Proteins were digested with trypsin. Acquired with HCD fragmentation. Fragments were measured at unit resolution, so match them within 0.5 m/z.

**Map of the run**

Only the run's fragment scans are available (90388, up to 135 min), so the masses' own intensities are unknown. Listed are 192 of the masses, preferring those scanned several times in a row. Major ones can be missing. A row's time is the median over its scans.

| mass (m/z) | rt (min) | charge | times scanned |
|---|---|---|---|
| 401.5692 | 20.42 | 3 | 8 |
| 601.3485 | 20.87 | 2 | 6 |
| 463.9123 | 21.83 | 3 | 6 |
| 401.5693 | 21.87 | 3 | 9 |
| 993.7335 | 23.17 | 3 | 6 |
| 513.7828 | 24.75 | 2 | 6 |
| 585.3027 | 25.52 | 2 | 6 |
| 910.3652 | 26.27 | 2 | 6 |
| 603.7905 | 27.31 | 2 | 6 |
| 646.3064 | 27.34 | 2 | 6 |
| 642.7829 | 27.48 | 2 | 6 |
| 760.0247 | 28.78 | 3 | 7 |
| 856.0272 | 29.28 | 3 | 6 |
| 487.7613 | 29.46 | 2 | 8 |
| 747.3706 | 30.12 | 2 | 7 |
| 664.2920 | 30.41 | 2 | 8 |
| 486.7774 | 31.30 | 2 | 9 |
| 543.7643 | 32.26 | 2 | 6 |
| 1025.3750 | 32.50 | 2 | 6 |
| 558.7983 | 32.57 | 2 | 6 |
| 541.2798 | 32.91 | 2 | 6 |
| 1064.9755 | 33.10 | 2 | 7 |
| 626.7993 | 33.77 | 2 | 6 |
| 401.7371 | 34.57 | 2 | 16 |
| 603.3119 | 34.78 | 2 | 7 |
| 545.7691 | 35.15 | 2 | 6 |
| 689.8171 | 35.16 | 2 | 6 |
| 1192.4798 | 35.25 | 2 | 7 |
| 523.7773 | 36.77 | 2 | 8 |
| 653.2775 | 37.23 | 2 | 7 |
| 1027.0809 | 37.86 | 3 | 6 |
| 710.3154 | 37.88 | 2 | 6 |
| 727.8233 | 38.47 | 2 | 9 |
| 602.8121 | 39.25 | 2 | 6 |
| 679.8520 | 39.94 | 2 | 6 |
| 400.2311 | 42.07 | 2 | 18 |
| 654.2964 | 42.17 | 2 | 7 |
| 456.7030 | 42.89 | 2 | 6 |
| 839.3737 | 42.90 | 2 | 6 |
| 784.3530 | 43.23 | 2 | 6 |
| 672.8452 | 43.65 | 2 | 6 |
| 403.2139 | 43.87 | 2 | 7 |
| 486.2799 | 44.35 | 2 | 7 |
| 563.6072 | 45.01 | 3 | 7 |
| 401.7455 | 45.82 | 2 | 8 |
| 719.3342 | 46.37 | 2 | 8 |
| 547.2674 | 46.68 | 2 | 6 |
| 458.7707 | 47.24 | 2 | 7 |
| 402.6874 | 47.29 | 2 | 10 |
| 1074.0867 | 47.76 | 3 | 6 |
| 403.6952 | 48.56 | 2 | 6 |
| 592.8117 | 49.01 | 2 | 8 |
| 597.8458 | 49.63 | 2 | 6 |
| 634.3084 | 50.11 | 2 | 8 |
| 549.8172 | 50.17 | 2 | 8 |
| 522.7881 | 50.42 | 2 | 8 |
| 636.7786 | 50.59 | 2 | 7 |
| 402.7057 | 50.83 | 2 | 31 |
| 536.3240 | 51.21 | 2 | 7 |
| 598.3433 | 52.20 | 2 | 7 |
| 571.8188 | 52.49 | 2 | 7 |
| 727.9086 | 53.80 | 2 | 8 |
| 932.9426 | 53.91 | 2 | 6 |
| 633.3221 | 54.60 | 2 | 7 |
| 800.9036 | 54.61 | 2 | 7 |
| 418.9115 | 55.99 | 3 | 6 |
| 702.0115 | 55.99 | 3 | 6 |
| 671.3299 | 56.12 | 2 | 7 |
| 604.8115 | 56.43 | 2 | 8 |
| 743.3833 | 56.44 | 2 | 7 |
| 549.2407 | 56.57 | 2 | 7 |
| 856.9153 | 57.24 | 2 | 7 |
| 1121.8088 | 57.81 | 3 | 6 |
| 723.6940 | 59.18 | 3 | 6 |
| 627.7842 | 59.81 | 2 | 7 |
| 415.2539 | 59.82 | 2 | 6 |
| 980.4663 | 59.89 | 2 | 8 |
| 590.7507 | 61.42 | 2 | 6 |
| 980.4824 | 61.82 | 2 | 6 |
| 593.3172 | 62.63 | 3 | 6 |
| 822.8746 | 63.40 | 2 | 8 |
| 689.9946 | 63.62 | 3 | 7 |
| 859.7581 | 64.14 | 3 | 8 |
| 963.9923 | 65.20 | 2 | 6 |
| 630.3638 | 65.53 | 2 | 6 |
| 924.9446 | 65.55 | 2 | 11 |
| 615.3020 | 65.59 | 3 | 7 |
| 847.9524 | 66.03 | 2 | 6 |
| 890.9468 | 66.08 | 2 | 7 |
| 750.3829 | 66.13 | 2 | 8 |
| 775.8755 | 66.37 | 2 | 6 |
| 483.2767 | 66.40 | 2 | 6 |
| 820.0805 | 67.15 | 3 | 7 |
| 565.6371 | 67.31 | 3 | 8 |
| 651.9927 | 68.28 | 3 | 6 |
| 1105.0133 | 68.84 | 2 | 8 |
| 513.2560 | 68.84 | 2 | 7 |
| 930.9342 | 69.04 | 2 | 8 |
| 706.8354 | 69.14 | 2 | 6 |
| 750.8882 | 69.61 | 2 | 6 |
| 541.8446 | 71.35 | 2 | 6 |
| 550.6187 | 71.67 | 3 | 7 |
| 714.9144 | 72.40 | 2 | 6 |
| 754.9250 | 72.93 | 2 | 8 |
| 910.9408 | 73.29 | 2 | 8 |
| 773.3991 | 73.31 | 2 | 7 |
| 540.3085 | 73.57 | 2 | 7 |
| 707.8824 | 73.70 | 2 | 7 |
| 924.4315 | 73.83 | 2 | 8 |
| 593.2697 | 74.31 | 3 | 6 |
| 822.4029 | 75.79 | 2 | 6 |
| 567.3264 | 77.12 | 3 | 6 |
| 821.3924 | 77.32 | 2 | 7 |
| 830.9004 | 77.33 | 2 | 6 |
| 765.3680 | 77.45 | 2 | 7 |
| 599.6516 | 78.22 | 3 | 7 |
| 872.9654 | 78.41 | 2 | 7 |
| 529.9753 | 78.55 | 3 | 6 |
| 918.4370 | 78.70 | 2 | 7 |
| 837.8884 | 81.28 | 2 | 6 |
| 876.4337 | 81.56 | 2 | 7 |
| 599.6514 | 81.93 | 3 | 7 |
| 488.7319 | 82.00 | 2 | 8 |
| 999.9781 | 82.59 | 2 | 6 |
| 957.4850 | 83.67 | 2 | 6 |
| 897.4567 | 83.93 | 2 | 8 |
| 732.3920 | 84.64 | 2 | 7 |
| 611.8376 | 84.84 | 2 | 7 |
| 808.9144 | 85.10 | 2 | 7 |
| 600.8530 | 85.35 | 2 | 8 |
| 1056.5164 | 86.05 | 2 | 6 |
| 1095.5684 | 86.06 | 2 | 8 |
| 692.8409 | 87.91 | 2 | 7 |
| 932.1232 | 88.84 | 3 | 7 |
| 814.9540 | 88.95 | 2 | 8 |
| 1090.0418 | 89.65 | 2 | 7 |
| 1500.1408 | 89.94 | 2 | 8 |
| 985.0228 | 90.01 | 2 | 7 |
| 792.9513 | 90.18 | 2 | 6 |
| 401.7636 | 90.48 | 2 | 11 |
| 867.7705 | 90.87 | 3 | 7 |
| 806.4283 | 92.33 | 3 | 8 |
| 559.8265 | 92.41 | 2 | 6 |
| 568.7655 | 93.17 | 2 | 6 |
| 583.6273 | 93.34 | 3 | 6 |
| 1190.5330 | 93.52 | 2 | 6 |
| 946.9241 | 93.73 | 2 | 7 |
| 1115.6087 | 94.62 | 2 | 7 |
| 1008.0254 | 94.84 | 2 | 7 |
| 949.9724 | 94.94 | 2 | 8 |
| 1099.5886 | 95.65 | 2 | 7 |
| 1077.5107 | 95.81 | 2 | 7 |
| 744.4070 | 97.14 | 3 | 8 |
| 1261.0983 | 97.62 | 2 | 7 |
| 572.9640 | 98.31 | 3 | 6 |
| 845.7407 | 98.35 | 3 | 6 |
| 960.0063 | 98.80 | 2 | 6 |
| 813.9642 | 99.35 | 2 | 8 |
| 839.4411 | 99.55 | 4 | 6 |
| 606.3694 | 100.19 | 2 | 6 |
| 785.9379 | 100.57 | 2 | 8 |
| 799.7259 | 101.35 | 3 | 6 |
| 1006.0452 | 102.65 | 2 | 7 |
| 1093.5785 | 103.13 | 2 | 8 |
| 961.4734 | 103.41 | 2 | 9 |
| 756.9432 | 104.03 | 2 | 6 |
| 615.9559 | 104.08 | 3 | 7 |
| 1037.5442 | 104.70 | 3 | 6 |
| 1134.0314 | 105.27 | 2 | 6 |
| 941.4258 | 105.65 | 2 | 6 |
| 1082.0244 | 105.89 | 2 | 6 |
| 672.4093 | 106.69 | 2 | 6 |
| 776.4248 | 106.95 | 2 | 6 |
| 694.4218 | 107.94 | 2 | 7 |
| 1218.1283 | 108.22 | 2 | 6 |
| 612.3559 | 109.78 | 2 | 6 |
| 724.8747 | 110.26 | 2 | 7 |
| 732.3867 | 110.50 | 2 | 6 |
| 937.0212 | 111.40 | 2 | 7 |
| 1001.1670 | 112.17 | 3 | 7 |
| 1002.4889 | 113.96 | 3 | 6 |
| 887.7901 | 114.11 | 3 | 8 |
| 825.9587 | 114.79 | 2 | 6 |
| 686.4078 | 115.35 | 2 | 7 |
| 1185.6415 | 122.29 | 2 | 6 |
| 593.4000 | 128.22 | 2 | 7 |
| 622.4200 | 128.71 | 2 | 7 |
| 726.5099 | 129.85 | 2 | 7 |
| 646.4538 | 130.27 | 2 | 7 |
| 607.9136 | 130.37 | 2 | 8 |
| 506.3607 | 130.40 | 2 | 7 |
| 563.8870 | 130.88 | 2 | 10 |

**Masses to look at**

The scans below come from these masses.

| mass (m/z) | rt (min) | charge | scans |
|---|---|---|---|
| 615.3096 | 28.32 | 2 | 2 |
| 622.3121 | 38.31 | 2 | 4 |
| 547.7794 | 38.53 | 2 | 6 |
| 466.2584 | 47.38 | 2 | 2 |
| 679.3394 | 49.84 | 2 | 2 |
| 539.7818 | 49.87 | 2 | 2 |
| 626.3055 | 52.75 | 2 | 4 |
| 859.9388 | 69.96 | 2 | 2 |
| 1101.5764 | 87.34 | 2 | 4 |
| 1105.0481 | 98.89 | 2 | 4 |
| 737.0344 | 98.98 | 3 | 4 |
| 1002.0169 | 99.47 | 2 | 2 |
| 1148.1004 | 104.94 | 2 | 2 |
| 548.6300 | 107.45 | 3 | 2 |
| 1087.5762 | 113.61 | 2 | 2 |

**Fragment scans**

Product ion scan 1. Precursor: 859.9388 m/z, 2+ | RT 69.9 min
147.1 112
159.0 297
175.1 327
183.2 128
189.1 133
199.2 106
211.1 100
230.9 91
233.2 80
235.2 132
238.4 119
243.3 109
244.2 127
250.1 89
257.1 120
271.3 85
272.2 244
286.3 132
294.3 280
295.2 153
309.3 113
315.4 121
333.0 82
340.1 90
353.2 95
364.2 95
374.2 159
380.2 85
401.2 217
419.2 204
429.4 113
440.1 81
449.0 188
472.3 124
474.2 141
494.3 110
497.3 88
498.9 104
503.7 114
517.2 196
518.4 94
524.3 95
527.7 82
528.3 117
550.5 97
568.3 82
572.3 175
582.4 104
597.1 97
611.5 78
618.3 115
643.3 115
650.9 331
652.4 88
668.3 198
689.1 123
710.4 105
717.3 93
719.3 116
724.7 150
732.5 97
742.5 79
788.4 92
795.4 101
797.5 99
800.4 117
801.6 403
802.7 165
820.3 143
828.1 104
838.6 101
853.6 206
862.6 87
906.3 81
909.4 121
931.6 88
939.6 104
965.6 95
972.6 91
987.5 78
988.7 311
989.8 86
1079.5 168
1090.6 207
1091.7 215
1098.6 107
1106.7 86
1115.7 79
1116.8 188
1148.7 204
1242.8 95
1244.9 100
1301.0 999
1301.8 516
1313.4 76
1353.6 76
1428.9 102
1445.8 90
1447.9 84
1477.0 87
Peptide: SALFPLTQEQEQTAR (0.99)
Ions assigned:
ion	m/z
b2	159.0
y1	175.1
a3	244.2
b3	272.2
b4-H2O	401.2
b4	419.2
b6-H2O	611.5
y11++	650.9
y6	732.5
b9	987.5
y9	1090.6
b10-NH3	1098.6
b10	1115.7

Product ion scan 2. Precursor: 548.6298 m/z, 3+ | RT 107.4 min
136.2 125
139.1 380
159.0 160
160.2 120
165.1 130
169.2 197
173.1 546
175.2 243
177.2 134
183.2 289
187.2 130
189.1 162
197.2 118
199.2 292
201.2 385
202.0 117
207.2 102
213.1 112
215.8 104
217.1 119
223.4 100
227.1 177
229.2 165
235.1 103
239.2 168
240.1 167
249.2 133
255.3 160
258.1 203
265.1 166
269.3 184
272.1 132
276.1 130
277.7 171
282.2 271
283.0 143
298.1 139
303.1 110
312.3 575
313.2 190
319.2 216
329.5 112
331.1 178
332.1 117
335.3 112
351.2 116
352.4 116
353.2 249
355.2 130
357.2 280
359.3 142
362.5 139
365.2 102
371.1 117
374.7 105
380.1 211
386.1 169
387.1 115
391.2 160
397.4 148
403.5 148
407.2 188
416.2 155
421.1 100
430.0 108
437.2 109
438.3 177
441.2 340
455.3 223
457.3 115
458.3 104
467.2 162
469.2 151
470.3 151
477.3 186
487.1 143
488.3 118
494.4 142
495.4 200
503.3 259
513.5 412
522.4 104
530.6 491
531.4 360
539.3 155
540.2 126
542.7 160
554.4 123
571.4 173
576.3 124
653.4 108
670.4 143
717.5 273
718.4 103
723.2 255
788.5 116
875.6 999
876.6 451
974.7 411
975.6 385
Peptide: VTVEQLVSAYIEHR (0.99)
Ions assigned:
ion	m/z
imm. Y	136.2
a2	173.1
y1	175.2
b2-H2O	183.2
b2	201.2
y2	312.3
y7++	438.3
y3	441.2
y4	554.4
b6-NH3	653.4
b6	670.4
y5	717.5
y5 isotope	718.4
y6	788.5
y7	875.6
y7 isotope	876.6
y8	974.7

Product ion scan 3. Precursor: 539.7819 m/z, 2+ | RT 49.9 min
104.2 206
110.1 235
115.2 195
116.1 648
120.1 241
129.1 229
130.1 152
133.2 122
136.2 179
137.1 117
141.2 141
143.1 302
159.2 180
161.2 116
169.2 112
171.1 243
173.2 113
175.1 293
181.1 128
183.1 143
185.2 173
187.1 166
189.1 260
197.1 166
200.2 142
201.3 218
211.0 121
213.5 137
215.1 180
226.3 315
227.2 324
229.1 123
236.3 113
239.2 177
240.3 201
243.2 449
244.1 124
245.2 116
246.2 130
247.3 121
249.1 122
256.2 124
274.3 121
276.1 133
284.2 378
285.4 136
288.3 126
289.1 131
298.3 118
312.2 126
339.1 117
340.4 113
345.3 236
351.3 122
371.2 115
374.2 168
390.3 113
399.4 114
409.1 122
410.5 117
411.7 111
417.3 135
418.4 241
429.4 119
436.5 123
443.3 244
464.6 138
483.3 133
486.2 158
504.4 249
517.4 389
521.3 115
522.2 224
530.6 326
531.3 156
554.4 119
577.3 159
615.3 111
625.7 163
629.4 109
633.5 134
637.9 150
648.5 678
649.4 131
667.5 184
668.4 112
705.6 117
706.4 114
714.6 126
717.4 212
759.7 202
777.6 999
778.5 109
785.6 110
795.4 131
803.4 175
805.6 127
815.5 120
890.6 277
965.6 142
Peptide: STLEMVTAAR (0.99)
Ions assigned:
ion	m/z
imm. M	104.2
a2	161.2
b2-H2O	171.1
a3	274.3
y4	418.4
y5	517.4
precursor-H2O++	530.6
y6	648.5
y6 isotope	649.4
y7	777.6
y7 isotope	778.5
y8	890.6

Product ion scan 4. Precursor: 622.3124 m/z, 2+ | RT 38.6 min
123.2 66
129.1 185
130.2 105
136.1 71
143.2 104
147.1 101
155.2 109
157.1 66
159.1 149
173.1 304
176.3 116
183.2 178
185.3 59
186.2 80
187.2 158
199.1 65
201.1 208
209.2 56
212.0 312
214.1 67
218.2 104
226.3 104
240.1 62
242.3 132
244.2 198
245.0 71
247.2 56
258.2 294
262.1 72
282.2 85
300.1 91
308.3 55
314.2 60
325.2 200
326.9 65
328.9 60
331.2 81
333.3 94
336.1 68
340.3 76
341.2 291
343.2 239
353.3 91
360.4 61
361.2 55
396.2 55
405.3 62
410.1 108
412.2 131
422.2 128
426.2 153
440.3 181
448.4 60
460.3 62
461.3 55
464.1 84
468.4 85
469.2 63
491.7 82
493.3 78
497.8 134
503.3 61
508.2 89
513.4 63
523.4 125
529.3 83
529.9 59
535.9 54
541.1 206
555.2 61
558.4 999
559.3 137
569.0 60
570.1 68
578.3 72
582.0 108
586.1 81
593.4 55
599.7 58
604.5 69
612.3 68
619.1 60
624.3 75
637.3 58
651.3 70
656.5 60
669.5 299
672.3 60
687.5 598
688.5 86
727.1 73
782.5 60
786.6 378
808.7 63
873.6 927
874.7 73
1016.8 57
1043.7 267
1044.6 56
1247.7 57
Peptide: EAGLSVEPQDAK (0.98)
Ions assigned:
ion	m/z
y1-H2O	129.1
y1	147.1
a2	173.1
b2-H2O	183.2
b2	201.1
y2	218.2
b3	258.2
y3	333.3
a4	343.2
b4-H2O	353.3
b5-H2O	440.3
y5	558.4
y5 isotope	559.3
y6	687.5
y6 isotope	688.5
y7	786.6
y8	873.6
y8 isotope	874.7
y10	1043.7
y10 isotope	1044.6

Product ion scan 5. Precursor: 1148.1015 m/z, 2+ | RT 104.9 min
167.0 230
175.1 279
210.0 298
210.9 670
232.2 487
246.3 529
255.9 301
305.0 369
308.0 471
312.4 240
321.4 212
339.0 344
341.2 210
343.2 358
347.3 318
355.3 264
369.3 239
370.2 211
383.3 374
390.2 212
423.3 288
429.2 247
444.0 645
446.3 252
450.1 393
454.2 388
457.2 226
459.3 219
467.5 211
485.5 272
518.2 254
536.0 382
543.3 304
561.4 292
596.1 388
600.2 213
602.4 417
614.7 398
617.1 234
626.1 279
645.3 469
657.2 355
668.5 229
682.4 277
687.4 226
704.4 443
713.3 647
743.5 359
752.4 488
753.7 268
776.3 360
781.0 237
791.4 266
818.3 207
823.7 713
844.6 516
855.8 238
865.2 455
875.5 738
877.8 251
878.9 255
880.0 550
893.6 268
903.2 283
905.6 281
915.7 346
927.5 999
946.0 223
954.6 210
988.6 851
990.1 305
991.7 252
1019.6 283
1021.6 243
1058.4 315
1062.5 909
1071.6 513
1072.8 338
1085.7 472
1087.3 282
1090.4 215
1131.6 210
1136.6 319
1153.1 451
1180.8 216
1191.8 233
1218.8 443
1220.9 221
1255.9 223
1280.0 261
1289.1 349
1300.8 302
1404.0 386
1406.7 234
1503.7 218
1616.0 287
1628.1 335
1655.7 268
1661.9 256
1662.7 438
Peptide: TAPLQDPAVLAFVGATPAEVGDR (0.99)
Ions assigned:
ion	m/z
y1	175.1
y3	347.3
a4	355.3
b4	383.3
y4	446.3
y7	743.5
y8	844.6
b9-H2O	875.5
b9	893.6
y9	915.7
y10-H2O	954.6
b10-H2O	988.6
y21++	1062.5
y11	1071.6
y12	1218.8

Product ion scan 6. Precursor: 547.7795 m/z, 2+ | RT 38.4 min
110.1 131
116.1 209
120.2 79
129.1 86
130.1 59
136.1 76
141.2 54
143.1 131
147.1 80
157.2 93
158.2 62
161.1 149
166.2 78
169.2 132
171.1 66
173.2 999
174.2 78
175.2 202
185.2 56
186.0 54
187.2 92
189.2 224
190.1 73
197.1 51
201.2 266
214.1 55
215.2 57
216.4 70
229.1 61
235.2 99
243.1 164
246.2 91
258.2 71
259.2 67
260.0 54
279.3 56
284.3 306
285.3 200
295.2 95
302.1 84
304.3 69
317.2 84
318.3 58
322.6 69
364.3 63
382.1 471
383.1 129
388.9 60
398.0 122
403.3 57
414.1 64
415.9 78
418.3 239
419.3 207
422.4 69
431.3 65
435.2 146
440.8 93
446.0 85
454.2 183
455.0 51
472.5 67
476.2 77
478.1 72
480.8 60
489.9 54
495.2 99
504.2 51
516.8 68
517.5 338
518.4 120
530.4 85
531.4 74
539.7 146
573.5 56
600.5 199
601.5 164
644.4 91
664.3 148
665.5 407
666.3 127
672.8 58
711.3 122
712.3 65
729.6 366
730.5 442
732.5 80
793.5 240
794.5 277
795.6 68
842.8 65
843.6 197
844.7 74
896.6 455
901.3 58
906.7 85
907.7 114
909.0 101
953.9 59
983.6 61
Relative to scan 3, the neutral mass is about 16.00 Da heavier. Recurring here: scan 3's y4 and y5. Shifted by that mass: that scan's y6 to 664.3, y7 to 793.5, y8 to 906.7.
Peptide: STLEM(ox)VTAAR (0.99)
Ions assigned:
ion	m/z
y1-H2O	157.2
a2	161.1
b2-H2O	171.1
y1	175.2
b2	189.2
y2	246.2
b3-H2O	284.3
b3	302.1
y3	317.2
a4	403.3
y4	418.3
b4	431.3
y5	517.5
y5 isotope	518.4
y6	664.3
y7	793.5
y8	906.7

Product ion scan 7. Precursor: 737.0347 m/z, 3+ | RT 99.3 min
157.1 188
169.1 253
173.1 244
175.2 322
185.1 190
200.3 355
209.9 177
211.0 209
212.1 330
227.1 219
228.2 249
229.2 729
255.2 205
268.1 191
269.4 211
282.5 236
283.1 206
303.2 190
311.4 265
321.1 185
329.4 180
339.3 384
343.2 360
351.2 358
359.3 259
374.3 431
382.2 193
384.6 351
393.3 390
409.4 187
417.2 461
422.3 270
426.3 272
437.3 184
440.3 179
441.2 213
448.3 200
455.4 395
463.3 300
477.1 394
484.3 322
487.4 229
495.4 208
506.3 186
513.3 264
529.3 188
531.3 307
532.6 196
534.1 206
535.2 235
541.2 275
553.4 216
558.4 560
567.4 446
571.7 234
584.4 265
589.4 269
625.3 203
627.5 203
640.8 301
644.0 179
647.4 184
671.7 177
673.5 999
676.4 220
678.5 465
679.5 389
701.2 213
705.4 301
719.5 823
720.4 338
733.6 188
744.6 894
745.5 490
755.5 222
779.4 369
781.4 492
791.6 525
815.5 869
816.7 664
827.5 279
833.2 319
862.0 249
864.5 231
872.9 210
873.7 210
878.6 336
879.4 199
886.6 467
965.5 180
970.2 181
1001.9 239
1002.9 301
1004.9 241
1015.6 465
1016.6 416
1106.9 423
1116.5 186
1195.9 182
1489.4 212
Peptide: PGTQFFLSSGTAEAAADAIAQR (0.99)
Ions assigned:
ion	m/z
y1	175.2
a3	228.2
y2	303.2
y3	374.3
y4	487.4
b5-H2O	513.3
b5	531.3
b11-H2O++	553.4
y5	558.4
y6	673.5
b6	678.5
b15++	733.6
y7	744.6
y7 isotope	745.5
b7	791.6
y8	815.5
b18++	862.0
b8	878.6
b8 isotope	879.4
y9	886.6
b9	965.5
y10	1015.6

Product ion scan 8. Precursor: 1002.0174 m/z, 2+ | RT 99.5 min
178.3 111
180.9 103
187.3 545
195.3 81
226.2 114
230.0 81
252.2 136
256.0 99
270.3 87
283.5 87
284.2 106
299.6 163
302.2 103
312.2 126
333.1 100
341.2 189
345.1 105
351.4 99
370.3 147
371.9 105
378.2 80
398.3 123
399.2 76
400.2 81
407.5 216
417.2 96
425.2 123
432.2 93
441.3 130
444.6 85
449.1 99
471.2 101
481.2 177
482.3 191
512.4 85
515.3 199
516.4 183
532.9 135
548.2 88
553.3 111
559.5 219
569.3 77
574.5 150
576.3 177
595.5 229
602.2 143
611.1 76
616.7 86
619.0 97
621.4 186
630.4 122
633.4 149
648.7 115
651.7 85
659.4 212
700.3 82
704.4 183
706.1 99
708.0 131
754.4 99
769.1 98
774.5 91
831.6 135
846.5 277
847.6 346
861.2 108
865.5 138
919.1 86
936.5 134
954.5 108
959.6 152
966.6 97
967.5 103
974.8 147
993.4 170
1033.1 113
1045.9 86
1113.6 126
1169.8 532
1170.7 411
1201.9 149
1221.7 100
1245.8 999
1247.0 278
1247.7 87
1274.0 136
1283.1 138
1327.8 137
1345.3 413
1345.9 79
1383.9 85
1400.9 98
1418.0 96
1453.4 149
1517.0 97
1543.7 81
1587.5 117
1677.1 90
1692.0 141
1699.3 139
Peptide: VVGAC(cam)TAVPLVAEDADFLR (0.98)
Ions assigned:
ion	m/z
b3	256.0
y2-H2O	270.3
y3-H2O	417.2
y5	621.4
b7	659.4
y7-H2O	847.6
y7	865.5
y8	936.5
precursor-H2O++	993.4
y11	1245.8
y11 isotope	1247.0
y12-NH3	1327.8
y14	1517.0
y15	1677.1

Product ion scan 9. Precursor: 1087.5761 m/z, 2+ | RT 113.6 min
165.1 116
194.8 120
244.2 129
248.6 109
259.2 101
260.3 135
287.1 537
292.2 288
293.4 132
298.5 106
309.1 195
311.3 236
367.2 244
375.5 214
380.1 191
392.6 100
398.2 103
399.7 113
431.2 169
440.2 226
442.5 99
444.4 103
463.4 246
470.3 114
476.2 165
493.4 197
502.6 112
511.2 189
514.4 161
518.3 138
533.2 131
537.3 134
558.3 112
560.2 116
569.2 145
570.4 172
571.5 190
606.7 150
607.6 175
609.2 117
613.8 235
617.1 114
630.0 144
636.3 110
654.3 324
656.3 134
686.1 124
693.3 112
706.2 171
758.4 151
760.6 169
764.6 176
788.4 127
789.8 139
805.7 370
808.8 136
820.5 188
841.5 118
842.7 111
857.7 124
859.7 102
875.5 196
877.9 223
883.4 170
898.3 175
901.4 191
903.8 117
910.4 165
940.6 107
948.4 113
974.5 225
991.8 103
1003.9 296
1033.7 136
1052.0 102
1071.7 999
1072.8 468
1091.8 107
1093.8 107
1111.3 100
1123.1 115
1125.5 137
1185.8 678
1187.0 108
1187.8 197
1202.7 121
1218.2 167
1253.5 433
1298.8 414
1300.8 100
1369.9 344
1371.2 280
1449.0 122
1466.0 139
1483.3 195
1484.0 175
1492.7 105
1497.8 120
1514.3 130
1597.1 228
Peptide: DAGYATILALNPDGSVNILTR (0.90)
Ions assigned:
ion	m/z
b3	244.2
y4	502.6
b8	805.7
y8	859.7
y9	974.5
y10	1071.7
y10 isotope	1072.8
y11	1185.8
y11 isotope	1187.0
y12	1298.8
y13	1369.9

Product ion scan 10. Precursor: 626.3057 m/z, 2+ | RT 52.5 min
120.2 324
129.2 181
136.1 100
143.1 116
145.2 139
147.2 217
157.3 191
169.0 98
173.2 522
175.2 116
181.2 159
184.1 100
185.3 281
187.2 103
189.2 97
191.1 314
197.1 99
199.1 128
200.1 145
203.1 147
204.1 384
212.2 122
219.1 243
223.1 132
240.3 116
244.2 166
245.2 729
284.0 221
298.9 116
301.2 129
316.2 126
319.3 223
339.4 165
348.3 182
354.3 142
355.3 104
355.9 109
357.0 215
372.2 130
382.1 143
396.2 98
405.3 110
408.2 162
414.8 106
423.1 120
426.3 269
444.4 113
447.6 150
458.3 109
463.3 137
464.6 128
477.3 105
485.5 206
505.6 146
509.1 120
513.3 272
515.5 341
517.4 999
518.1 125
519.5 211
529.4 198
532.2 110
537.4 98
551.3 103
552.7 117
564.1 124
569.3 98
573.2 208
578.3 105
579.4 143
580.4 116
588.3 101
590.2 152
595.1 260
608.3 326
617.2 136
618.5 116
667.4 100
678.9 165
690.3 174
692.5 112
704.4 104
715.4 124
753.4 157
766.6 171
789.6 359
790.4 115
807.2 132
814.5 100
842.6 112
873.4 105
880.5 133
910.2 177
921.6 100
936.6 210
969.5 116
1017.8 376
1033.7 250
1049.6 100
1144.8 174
Peptide: AFPM(ox)VNASVDGK (0.99)
Ions assigned:
ion	m/z
imm. F	120.2
y1-H2O	129.2
y1	147.2
a2	191.1
y2	204.1
b2	219.1
b3	316.2
y3	319.3
b4	463.3
y10++	517.4
y7	690.3
y8	789.6
y8 isotope	790.4
y9	936.6
y10	1033.7

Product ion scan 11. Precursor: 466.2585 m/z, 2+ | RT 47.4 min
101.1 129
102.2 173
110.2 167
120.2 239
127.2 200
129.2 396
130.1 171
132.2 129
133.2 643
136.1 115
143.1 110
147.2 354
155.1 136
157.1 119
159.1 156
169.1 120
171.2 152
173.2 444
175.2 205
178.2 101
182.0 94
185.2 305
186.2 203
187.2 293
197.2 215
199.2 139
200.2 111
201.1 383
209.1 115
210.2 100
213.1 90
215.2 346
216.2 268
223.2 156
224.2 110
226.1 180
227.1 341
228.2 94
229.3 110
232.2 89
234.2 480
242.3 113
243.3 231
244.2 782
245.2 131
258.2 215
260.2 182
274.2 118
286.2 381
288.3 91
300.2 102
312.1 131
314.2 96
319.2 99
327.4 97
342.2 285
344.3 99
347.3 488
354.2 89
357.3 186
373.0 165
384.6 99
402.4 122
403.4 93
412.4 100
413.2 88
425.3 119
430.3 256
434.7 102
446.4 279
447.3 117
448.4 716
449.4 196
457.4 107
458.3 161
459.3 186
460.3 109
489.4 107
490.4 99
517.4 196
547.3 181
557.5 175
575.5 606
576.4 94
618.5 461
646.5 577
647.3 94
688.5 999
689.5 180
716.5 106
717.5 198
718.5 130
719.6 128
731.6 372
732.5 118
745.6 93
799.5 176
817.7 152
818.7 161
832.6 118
Peptide: DQLEVLSK (0.99)
Ions assigned:
ion	m/z
y1-H2O	129.2
y1	147.2
b2-H2O	226.1
b2-NH3	227.1
y2	234.2
b2	244.2
y3	347.3
b3	357.3
y4	446.4
y4 isotope	447.3
precursor-H2O++	457.4
y5	575.5
y5 isotope	576.4
y6	688.5
y6 isotope	689.5
y7-NH3	799.5

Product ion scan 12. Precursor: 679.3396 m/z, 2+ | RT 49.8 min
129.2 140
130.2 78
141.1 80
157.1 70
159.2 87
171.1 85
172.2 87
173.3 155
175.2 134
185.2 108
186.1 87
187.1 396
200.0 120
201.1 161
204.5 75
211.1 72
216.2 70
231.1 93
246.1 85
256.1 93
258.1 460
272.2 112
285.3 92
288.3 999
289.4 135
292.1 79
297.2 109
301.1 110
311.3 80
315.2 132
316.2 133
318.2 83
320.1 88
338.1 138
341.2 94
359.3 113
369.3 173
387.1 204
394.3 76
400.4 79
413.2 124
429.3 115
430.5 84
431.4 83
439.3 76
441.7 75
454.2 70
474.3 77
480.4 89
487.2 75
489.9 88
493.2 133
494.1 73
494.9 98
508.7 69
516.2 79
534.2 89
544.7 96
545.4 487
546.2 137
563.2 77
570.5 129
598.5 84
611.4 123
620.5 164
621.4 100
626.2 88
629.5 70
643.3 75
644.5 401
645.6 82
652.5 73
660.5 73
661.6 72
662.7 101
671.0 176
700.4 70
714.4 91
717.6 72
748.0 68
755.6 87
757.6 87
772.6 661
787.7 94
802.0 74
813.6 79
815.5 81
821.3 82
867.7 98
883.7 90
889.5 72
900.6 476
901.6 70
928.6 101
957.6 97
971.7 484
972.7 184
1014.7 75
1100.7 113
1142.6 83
Peptide: GEAEAQQVAADIR (0.99)
Ions assigned:
ion	m/z
y1-H2O	157.1
a2	159.2
y1	175.2
b2	187.1
b3	258.1
y2	288.3
a4	359.3
b4-H2O	369.3
b4	387.1
y4	474.3
y5	545.4
y5 isotope	546.2
y6	644.5
y6 isotope	645.6
b7	714.4
y7	772.6
y8	900.6
y8 isotope	901.6
y9	971.7
y9 isotope	972.7
y10	1100.7

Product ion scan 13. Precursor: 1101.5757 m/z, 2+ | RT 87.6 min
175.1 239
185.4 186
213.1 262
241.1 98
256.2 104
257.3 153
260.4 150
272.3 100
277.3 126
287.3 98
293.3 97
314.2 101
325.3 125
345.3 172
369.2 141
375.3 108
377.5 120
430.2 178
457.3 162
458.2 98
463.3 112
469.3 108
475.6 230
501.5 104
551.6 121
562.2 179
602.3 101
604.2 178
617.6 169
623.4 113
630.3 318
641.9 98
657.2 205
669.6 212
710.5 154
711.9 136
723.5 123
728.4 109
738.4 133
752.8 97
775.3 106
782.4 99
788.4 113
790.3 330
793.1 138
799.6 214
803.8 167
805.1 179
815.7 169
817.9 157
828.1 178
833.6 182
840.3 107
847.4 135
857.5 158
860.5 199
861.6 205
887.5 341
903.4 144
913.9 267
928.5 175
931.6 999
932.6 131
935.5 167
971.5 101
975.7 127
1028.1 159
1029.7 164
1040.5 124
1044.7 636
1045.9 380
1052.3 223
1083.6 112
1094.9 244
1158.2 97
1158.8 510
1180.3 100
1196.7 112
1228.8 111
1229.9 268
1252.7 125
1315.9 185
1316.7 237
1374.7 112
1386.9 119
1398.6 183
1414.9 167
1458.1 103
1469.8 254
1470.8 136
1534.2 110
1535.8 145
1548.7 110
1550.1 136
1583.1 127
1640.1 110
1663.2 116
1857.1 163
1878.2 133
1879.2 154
Peptide: AVVVAC(cam)NTASAFSLTHLRER (0.45)
Ions assigned:
ion	m/z
y1	175.1
y2-NH3	287.3
b4	369.2
y5	710.5
b8 or b16++	815.7
b11	1044.7
y9	1158.8
y10	1229.9
y11	1316.7

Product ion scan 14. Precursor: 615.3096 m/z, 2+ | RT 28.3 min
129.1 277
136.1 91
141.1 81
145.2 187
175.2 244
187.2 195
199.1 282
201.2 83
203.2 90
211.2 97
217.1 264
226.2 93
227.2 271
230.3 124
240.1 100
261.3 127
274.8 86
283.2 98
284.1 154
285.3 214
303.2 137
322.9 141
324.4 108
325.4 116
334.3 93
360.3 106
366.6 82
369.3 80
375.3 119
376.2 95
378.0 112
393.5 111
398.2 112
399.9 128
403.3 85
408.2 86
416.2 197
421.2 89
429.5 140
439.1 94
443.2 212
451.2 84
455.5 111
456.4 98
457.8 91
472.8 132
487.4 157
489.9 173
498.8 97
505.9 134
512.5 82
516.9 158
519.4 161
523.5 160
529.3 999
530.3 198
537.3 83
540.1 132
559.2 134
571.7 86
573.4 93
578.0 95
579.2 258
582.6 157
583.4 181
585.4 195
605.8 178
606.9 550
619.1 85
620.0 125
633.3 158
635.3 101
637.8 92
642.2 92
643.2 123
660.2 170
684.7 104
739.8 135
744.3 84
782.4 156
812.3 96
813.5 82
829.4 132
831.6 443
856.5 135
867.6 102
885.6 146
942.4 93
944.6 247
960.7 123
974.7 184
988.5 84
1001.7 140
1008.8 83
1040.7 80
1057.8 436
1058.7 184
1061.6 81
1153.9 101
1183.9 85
Peptide: ATPESEQALQR (0.95)
Ions assigned:
ion	m/z
a2	145.2
y1	175.2
y2	303.2
y4	487.4
y9++	529.3
y7	831.6
y8	960.7
y9	1057.8
y9 isotope	1058.7

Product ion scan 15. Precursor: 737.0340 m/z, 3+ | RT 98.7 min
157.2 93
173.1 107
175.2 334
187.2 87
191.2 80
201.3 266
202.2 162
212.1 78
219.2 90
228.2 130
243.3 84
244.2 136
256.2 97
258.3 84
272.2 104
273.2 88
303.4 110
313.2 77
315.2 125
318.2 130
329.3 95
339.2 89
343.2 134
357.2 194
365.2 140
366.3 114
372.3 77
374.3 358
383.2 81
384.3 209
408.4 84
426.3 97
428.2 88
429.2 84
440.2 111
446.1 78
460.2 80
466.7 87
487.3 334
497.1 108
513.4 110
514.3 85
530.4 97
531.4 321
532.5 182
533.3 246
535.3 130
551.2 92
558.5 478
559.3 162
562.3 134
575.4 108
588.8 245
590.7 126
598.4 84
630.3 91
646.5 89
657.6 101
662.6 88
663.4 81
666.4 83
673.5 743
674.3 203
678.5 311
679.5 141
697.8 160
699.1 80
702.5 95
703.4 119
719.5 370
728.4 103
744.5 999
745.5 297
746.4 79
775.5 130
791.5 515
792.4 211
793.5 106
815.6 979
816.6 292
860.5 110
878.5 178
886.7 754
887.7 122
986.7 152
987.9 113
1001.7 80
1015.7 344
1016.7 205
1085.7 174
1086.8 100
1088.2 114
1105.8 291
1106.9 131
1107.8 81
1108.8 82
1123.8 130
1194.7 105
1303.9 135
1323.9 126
Same precursor as scan 7. The peaks in common include that scan's y3, y4, y5, y6, y7, y8, y9 and y10.
Peptide: PGTQFFLSSGTAEAAADAIAQR (0.99)
Ions assigned:
ion	m/z
y1	175.2
b3	256.2
y2	303.4
y3	374.3
b4	384.3
y8++	408.4
y4	487.3
b5-H2O	513.4
b5	531.4
y5	558.5
b13++	662.6
y14++	666.4
y6	673.5
y6 isotope	674.3
b6	678.5
b6 isotope	679.5
y7	744.5
y7 isotope	745.5
b7	791.5
b7 isotope	792.4
y8	815.6
y8 isotope	816.6
b8-H2O	860.5
b8	878.5
y9	886.7
y9 isotope	887.7
y10	1015.7
y10 isotope	1016.7
b12	1194.7

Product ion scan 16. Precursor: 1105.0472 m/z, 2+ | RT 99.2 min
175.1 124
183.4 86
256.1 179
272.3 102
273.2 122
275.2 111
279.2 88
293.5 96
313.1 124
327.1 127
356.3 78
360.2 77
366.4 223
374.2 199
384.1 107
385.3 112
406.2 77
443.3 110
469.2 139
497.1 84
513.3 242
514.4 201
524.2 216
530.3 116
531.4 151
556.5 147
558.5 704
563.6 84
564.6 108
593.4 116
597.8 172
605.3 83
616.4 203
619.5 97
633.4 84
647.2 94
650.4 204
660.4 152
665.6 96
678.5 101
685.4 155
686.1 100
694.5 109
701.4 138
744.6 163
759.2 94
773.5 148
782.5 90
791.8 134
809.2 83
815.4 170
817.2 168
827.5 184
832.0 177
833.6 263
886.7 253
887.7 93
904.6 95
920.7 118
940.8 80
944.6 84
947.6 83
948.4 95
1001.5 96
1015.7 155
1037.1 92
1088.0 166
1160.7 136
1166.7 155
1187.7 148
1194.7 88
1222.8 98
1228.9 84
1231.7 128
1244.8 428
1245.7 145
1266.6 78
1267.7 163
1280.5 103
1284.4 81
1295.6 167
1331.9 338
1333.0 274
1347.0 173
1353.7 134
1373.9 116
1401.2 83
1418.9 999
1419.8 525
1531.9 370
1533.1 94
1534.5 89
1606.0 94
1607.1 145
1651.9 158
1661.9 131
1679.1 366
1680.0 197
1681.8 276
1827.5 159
The same neutral mass as scan 15, in a different charge state and at about the same time. Recurring here: that scan's b12, y1, y3, y5, y7, y8, y9 and y10.
Peptide: PGTQFFLSSGTAEAAADAIAQR (0.99)
Ions assigned:
ion	m/z
y1	175.1
b4-H2O	366.4
y3	374.2
b5	531.4
y5	558.5
a6	650.4
b6-H2O	660.4
b6	678.5
y7	744.6
b7-H2O	773.5
y8	815.4
y9	886.7
y9 isotope	887.7
b9-H2O	947.6
y10	1015.7
y12	1187.7
b12	1194.7
y13	1244.8
y13 isotope	1245.7
y14	1331.9
y14 isotope	1333.0
y15	1418.9
y15 isotope	1419.8
y16	1531.9
y16 isotope	1533.1
b17	1651.9
y17	1679.1
y17 isotope	1680.0

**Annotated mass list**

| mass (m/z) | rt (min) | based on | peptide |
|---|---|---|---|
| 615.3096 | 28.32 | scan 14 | ATPESEQALQR |
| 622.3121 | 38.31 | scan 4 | EAGLSVEPQDAK |
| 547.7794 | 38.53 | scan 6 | STLEM(ox)VTAAR |
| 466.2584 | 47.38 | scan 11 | DQLEVLSK |
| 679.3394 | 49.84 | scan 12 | GEAEAQQVAADIR |
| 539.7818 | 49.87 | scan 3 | STLEMVTAAR |
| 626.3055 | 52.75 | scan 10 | AFPM(ox)VNASVDGK |
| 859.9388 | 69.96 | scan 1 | SALFPLTQEQEQTAR |
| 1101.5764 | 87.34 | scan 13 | AVVVAC(cam)NTASAFSLTHLRER (only a guess) |
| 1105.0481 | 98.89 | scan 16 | PGTQFFLSSGTAEAAADAIAQR |
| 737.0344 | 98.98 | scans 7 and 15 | PGTQFFLSSGTAEAAADAIAQR |
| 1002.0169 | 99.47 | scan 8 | VVGAC(cam)TAVPLVAEDADFLR |
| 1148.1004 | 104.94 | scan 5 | TAPLQDPAVLAFVGATPAEVGDR |
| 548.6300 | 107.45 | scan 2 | VTVEQLVSAYIEHR |
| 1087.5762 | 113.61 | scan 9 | DAGYATILALNPDGSVNILTR |